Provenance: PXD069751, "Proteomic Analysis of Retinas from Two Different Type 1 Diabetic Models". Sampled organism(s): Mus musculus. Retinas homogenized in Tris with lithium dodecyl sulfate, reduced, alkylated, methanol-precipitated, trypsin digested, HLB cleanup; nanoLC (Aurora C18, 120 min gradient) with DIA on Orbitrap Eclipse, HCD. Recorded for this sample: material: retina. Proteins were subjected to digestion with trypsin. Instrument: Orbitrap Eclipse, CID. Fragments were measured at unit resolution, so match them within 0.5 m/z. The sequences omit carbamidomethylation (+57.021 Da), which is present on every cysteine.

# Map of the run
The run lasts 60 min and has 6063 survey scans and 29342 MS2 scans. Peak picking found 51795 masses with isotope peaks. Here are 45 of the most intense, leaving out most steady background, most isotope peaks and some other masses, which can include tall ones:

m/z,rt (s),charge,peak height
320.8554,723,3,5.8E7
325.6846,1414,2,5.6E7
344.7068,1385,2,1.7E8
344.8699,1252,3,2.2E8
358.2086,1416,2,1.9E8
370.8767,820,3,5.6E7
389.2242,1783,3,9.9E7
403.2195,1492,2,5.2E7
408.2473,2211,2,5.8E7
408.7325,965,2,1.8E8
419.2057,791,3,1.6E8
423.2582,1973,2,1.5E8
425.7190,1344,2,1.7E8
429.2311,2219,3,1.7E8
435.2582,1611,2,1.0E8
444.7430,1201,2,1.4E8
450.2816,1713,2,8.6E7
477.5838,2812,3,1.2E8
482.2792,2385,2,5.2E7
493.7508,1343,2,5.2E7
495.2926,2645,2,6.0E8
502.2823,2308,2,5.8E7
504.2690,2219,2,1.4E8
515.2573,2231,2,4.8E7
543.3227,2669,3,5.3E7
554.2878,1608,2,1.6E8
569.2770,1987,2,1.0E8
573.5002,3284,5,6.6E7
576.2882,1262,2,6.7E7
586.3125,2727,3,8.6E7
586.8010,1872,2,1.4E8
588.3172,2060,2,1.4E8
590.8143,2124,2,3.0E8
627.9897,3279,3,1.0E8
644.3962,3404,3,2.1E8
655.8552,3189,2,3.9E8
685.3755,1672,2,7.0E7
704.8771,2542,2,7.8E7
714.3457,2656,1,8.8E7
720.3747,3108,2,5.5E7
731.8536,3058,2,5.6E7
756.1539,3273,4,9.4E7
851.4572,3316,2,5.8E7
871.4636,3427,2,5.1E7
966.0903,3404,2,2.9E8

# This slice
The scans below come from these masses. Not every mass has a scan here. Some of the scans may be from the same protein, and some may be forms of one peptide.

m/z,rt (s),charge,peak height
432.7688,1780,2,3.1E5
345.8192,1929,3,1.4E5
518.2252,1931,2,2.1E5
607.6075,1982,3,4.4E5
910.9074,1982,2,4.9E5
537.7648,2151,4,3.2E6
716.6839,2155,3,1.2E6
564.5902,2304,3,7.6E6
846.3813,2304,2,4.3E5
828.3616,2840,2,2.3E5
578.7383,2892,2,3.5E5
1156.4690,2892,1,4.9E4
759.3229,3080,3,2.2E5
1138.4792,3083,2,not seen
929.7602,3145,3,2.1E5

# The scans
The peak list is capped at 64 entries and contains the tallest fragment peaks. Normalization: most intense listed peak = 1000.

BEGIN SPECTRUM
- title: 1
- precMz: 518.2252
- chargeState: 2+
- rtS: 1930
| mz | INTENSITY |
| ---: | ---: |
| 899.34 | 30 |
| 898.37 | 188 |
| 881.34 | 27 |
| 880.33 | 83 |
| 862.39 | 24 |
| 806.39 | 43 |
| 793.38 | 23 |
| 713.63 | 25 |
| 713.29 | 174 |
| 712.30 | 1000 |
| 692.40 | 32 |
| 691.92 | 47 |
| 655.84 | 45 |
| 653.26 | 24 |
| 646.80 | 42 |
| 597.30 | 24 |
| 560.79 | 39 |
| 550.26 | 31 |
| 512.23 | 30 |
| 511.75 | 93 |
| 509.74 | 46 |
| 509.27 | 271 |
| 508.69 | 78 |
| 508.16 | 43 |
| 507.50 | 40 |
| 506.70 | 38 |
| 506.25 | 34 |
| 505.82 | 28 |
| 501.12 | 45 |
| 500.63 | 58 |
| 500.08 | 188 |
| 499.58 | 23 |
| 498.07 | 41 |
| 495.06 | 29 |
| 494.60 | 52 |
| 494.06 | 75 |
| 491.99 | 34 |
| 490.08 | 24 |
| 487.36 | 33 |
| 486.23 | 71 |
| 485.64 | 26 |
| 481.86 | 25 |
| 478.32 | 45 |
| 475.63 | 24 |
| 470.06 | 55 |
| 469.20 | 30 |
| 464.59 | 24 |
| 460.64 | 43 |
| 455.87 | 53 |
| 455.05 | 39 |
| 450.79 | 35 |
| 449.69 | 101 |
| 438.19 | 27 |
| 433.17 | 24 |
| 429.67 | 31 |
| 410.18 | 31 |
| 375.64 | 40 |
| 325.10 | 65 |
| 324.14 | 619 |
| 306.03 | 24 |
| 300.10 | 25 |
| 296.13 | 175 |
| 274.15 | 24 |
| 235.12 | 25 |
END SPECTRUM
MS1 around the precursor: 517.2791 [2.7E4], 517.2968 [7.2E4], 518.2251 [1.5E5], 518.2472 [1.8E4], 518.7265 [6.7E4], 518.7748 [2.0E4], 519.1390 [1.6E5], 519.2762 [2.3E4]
What each peak is: 296.13: a2+, 300.10: y3+, 306.03: b2-H2O+, 324.14: b2+, 449.69: y7++, 486.23: y4+, 509.27: parent-H2O++, 550.26: b4+, 597.30: y5-H2O+, 712.30: y6+, 713.29: y6+ isotope, 793.38: b6+, 862.39: b7-H2O+, 880.33: b7+, 881.34: b7+ isotope, 898.37: y7+, 899.34: y7+ isotope
Shortlist:
1) HWPEWGSH - 99%
Source protein: Beta-crystallin A1 (Cryba1, P02525)

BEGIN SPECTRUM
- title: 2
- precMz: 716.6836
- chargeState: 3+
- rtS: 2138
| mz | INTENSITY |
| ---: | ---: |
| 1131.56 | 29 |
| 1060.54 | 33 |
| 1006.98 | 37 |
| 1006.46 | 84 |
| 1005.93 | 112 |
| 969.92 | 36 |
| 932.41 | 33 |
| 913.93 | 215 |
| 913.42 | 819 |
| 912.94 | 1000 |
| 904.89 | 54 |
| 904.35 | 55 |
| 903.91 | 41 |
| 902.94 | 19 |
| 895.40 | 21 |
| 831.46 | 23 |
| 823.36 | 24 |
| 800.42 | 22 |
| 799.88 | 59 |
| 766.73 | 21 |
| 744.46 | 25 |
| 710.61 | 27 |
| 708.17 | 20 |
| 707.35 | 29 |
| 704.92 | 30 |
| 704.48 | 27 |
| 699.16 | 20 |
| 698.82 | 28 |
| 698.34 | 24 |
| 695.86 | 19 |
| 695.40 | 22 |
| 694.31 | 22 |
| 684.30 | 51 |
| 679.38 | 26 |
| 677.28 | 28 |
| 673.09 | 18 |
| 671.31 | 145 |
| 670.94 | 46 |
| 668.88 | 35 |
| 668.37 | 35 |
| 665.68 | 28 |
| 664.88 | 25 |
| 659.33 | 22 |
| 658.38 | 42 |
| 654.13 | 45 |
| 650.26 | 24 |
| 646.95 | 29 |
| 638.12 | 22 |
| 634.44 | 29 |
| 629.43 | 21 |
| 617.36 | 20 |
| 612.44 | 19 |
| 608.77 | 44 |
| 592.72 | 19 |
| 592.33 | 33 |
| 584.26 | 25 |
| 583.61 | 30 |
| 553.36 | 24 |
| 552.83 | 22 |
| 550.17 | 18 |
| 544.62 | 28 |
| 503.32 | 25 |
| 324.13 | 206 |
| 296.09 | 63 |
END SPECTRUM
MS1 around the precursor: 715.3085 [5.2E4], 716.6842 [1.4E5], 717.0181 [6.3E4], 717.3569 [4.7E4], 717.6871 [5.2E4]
Against scan 1, this peptide measures about 1112.59 Da heavier. Recurring here: that scan's b2+ and b4+. Shifted by that mass, divided by the ion's charge: scan 1's y7++ to 1005.93 (y17++ here).
What each peak is: 296.09: a2+, 324.13: b2+, 503.32: y4+, 550.17: b4+, 608.77: b10++, 671.31: y17+++, 744.46: y6+, 799.88: y14++, 823.36: b14++, 831.46: y7+, 912.94: y16++, 932.41: y8+, 1005.93: y17++, 1060.54: y9+, 1131.56: y10+
Shortlist:
1) HWPEWGSHAQTSQIQSIR - 99%
Source protein: Beta-crystallin A1 (Cryba1, P02525)

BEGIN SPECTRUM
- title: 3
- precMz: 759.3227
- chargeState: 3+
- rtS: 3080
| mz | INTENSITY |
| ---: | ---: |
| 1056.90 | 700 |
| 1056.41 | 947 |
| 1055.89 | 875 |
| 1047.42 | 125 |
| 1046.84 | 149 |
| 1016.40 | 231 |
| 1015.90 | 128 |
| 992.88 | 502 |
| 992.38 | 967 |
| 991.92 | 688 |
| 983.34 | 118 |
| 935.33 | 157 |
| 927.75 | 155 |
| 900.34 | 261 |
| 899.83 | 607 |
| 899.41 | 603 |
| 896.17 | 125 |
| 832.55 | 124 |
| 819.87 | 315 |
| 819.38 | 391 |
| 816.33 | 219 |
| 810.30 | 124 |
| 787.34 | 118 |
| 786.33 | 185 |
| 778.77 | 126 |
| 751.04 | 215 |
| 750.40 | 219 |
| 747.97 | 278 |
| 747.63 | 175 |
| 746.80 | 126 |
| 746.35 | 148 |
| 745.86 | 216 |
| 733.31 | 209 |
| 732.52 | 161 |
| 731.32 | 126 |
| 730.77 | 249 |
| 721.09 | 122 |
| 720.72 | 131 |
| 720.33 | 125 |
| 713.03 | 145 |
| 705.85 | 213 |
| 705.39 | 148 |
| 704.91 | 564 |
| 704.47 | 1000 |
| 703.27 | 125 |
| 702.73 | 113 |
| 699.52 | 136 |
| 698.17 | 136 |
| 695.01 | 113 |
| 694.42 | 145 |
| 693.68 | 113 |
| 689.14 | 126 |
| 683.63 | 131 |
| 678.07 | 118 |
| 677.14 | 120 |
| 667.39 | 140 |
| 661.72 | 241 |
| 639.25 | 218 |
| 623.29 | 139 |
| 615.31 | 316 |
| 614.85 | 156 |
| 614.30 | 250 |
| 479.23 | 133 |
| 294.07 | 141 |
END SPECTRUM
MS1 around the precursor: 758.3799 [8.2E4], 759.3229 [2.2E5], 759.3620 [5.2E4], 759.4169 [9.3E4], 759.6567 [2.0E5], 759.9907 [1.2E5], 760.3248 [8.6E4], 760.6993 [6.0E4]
What each peak is: 294.07: y2+, 479.23: y4+, 639.25: y5+, 702.73: y11++ or b12++, 703.27: b6+, 730.77: y12++, 745.86: b13++, 786.33: y6+, 816.33: b7+, 819.38: b14++, 899.83: b15++, 992.38: b17++, 1056.41: b18++
Shortlist:
1) VECGAWIGYEHTSFCGQQF - 99%
Source protein: Beta-crystallin A1 (Cryba1, P02525)

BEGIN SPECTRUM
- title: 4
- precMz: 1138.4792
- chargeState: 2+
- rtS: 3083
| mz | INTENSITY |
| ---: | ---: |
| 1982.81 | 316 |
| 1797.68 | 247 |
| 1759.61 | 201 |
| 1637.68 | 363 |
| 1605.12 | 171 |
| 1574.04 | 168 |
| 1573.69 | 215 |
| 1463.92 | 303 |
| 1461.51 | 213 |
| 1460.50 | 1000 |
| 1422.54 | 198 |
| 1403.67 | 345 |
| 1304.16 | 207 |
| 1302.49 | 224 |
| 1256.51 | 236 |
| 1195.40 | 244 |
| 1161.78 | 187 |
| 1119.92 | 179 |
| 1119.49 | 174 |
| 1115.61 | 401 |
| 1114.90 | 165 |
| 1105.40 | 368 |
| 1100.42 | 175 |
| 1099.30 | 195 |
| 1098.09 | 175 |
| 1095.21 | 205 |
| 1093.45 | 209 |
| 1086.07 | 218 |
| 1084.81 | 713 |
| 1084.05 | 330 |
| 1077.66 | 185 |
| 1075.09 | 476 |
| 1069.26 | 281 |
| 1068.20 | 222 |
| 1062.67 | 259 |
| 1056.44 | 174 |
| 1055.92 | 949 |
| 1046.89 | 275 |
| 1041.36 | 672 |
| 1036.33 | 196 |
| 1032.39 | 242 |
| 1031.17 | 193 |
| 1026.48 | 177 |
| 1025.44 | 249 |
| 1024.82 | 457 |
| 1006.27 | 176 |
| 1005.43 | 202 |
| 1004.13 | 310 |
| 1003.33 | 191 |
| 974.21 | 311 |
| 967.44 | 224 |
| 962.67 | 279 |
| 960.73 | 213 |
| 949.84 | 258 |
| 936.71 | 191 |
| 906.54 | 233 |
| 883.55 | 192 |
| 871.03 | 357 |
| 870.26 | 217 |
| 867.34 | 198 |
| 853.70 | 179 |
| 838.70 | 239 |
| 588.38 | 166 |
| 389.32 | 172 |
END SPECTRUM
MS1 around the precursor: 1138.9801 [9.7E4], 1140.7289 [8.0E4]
What each peak is: 389.32: b3+, 974.21: y8+, 1024.82: y17++, 1036.33: b9+, 1055.92: b18++, 1093.45: y9-H2O+, 1302.49: b11+, 1403.67: y11+ or b12+, 1460.50: y12+, 1461.51: y12+ isotope, 1573.69: y13+, 1637.68: b14+, 1759.61: y14+, 1797.68: b15+, 1982.81: b17+
Shortlist:
1) VECGAWIGYEHTSFCGQQF - 99%
Source protein: Beta-crystallin A1 (Cryba1, P02525)

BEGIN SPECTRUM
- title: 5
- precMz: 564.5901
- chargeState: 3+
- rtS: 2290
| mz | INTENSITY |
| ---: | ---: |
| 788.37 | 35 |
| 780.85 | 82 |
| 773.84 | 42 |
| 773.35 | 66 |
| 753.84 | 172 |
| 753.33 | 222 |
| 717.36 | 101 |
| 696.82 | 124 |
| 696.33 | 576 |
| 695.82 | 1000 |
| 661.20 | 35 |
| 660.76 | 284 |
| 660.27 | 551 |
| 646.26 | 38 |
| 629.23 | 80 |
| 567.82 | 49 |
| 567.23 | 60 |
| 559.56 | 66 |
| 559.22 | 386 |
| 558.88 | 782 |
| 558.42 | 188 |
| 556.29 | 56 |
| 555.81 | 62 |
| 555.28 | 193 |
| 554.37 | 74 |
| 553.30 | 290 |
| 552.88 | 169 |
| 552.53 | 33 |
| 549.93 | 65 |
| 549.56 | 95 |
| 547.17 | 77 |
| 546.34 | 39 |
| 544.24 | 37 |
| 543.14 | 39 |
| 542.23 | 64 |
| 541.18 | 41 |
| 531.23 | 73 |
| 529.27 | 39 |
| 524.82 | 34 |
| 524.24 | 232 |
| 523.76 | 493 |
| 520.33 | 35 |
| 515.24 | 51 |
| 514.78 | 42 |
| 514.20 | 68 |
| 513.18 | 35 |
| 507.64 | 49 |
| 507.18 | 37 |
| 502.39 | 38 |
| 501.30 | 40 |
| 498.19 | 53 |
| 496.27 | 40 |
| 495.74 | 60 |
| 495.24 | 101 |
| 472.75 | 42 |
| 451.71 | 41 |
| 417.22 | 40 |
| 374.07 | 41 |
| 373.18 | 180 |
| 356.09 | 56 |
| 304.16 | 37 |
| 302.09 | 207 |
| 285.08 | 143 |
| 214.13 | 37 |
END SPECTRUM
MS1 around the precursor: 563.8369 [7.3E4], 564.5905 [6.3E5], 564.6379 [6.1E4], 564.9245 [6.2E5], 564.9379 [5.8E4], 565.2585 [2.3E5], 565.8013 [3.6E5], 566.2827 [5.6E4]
What each peak is: 285.08: b2-NH3+, 302.09: b2+, 304.16: y2+, 373.18: b3+, 374.07: b3+ isotope, 417.22: y3+, 451.71: y7++, 495.24: y8++, 523.76: y9++, 541.18: b4-H2O+, 558.42: y10-H2O++, 558.88: parent-H2O+++, 559.22: b4+, 567.23: y10++, 646.26: b5+, 660.27: y11++, 695.82: y12++, 717.36: y5+, 753.33: y13++, 788.37: y6+
Shortlist:
1) WDAWSGSNAYHIER - 99%
Source protein: Beta-crystallin A1 (Cryba1, P02525)

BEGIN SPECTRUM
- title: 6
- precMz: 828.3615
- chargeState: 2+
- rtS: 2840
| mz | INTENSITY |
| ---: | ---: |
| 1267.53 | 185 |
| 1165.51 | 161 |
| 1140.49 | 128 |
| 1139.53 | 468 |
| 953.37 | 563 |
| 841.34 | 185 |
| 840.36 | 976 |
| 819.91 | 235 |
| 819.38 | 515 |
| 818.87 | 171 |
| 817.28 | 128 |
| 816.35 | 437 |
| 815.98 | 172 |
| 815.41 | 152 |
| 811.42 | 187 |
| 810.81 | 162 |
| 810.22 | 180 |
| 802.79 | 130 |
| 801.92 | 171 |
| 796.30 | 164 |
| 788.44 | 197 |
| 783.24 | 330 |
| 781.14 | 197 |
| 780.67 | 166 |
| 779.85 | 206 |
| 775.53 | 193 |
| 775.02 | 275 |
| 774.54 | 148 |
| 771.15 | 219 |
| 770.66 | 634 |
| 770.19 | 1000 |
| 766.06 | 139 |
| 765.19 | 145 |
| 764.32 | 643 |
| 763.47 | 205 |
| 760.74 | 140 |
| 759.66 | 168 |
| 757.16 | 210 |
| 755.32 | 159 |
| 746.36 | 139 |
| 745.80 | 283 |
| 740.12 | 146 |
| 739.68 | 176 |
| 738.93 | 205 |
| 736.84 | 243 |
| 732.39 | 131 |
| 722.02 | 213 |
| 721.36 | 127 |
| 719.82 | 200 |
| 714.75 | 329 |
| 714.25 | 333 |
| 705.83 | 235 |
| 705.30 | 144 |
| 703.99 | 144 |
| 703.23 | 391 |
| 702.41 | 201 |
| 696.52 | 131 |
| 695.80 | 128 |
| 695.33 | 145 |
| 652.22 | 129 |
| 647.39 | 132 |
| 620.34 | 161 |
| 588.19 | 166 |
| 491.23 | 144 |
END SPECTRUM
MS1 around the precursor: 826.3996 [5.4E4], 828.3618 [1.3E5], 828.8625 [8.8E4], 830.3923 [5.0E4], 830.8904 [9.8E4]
Relative to scan 4, this peptide measures about 620.24 Da lighter. Moved by the same mass, divided by the ion's charge: scan 4's y12+ to 840.36 (y7+ here), y13+ to 953.37 (y8+ here), y14+ to 1139.53 (y9+ here), y17++ to 714.25 (y12++ here).
What each peak is: 491.23: y4+, 620.34: y5+, 703.23: b6+, 714.25: y12++, 783.24: y6+, 816.35: b7+, 817.28: b7+ isotope, 819.38: parent-H2O++, 840.36: y7+, 841.34: y7+ isotope, 953.37: y8+, 1139.53: y9+, 1140.49: y9+ isotope, 1165.51: b10+, 1267.53: y11+
Shortlist:
1) VECGAWIGYEHTSF - 99%
Source protein: Beta-crystallin A1 (Cryba1, P02525)

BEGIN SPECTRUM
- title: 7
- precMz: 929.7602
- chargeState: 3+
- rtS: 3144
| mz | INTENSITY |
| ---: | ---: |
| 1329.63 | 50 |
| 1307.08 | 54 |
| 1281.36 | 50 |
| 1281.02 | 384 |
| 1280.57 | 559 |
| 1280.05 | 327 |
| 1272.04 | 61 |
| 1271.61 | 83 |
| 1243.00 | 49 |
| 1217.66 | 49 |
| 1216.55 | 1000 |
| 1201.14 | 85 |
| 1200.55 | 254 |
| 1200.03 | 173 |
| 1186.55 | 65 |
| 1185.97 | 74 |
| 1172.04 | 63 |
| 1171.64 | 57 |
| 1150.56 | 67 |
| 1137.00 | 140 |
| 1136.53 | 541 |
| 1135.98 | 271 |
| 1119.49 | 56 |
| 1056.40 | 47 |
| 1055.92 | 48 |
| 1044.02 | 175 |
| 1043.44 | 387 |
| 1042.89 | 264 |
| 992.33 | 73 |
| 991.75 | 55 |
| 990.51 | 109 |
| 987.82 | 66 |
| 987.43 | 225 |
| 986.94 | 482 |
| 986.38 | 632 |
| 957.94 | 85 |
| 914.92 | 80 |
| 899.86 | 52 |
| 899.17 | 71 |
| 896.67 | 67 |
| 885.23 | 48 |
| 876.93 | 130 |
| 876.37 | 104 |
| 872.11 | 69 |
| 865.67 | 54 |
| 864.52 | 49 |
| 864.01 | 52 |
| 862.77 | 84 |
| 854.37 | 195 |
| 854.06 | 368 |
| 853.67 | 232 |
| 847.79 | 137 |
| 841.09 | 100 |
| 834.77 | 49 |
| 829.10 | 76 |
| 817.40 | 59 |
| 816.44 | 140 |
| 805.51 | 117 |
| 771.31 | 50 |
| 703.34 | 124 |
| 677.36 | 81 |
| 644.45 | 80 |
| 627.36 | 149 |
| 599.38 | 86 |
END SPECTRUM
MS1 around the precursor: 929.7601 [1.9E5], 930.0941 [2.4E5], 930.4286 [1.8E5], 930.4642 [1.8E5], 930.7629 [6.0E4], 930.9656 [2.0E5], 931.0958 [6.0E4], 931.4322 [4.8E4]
Against scan 3, the neutral mass is about 511.31 Da heavier. Shared peaks include that scan's b6+, b7+ and b18++. Moved by the same mass, divided by the ion's charge: that scan's y2+ to 805.51 (y6+ here), y4+ to 990.51 (y8+ here), y5+ to 1150.56 (y9+ here), y12++ to 986.38 (y16++ here).
What each peak is: 677.36: y5+, 703.34: b6+, 805.51: y6+, 816.44: b7+, 817.40: b7+ isotope, 854.06: y21+++, 876.37: y14++, 957.94: y15++, 986.38: y16++, 990.51: y8+, 1043.44: y17++, 1055.92: b18++, 1136.53: y18++, 1150.56: y9+, 1171.64: y19++, 1185.97: b20++, 1200.55: y20++, 1280.57: y21++, 1307.08: b22++
Shortlist:
1) VECGAWIGYEHTSFCGQQFILER - 99%
Source protein: Beta-crystallin A1 (Cryba1, P02525)

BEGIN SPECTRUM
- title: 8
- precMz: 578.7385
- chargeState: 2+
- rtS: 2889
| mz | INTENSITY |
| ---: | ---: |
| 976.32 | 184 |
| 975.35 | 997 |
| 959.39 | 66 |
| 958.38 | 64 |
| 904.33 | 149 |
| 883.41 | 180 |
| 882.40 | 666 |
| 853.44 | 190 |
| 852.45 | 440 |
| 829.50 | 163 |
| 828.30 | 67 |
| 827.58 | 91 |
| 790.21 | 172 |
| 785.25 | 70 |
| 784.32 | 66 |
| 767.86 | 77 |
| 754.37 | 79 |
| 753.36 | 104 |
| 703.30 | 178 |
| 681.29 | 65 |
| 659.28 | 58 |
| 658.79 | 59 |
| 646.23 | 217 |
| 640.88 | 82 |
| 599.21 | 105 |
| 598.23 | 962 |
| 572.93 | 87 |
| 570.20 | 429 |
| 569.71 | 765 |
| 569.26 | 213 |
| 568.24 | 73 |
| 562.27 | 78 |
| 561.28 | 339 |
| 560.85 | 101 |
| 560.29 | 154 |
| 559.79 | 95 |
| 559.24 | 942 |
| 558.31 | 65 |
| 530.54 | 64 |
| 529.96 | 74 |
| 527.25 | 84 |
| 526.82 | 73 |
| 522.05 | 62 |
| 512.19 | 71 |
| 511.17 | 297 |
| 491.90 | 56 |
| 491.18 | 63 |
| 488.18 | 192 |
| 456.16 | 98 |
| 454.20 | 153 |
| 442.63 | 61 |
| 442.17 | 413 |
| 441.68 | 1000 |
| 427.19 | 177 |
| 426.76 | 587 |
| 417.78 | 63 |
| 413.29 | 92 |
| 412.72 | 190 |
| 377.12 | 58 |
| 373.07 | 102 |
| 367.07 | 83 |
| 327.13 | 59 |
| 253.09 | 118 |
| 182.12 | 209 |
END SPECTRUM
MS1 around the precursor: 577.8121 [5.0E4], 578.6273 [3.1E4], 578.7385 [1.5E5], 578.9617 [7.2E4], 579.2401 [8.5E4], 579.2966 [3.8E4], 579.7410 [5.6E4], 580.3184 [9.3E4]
Compared with scan 5, the neutral mass is about 535.29 Da lighter. Recurring here: that scan's b3+, b4+ and b5+. Moved by the same mass: scan 5's y5+ to 182.12 (y1+ here), y6+ to 253.09 (y2+ here).
What each peak is: 182.12: y1+, 253.09: y2+, 367.07: y3+, 373.07: b3+, 454.20: y4+, 511.17: y5+, 512.19: y5+ isotope, 559.24: b4+, 569.71: parent-H2O++, 598.23: y6+, 599.21: y6+ isotope, 646.23: b5+, 703.30: b6+, 784.32: y7+, 790.21: b7+, 904.33: b8+, 958.38: b9-NH3+, 975.35: b9+, 976.32: b9+ isotope
Shortlist:
1) WDAWSGSNAY - 99%
Source protein: Beta-crystallin A1 (Cryba1, P02525)

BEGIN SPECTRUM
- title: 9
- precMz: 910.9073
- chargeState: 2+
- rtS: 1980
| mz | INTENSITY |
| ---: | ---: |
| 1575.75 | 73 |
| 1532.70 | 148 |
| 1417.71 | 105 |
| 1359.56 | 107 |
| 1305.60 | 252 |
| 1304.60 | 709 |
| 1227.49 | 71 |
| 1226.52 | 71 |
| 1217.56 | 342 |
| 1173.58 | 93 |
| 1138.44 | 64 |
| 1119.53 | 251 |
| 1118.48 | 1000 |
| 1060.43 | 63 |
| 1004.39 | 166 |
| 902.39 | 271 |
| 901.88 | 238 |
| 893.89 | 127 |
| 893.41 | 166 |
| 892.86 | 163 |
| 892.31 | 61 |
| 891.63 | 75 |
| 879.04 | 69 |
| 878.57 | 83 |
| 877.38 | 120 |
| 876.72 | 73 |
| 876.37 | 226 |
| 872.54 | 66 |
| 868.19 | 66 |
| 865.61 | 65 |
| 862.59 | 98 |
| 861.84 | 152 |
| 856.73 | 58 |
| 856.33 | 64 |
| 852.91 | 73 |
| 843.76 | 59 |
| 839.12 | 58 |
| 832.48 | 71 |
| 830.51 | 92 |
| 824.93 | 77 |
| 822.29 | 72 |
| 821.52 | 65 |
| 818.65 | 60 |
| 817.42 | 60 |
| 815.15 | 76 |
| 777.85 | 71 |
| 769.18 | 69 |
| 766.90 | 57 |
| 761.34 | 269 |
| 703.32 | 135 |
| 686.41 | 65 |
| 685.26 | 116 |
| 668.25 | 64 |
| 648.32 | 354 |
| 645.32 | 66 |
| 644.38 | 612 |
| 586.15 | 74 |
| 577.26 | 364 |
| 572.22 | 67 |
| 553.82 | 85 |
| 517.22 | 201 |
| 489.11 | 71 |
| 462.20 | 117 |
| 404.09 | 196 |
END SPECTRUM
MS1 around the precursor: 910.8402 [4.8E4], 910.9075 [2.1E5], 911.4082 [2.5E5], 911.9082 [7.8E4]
What each peak is: 404.09: b3+, 462.20: y4+, 489.11: a4+, 517.22: b4+, 577.26: y5+, 586.15: b5-H2O+, 648.32: y6+, 685.26: b6-H2O+, 703.32: b6+, 761.34: y7+, 766.90: y14++, 817.42: b7+, 876.37: y8+, 901.88: parent-H2O++, 1004.39: y9+, 1060.43: b9+, 1118.48: y10+, 1119.53: y10+ isotope, 1173.58: b10+, 1217.56: y11+, 1226.52: b11-H2O+, 1304.60: y12+, 1305.60: y12+ isotope, 1359.56: b12+, 1417.71: y13+, 1532.70: y14+, 1575.75: b14+
Shortlist:
1) CQDLSVNQDLADTDAR - 99%
Source protein: Annexin A1 (Anxa1, P10107)

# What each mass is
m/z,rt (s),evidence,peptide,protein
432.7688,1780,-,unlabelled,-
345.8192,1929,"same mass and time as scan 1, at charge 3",HWPEWGSH,Cryba1
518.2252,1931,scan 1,HWPEWGSH,Cryba1
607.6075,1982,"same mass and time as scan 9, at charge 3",CQDLSVNQDLADTDAR,Anxa1
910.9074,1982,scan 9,CQDLSVNQDLADTDAR,Anxa1
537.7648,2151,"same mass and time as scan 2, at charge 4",HWPEWGSHAQTSQIQSIR,Cryba1
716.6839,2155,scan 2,HWPEWGSHAQTSQIQSIR,Cryba1
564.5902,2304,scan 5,WDAWSGSNAYHIER,Cryba1
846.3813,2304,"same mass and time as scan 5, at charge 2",WDAWSGSNAYHIER,Cryba1
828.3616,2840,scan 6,VECGAWIGYEHTSF,Cryba1
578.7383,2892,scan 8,WDAWSGSNAY,Cryba1
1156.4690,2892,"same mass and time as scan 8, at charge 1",WDAWSGSNAY,Cryba1
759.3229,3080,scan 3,VECGAWIGYEHTSFCGQQF,Cryba1
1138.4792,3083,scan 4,VECGAWIGYEHTSFCGQQF,Cryba1
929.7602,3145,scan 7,VECGAWIGYEHTSFCGQQFILER,Cryba1

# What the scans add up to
- Scans 1, 2, 3, 4, 5, 6, 7 and 8: 7 peptides of Beta-crystallin A1 (Cryba1, P02525). These scans cover residues 51-73, 79-92 and 177-194 of its 198 residues.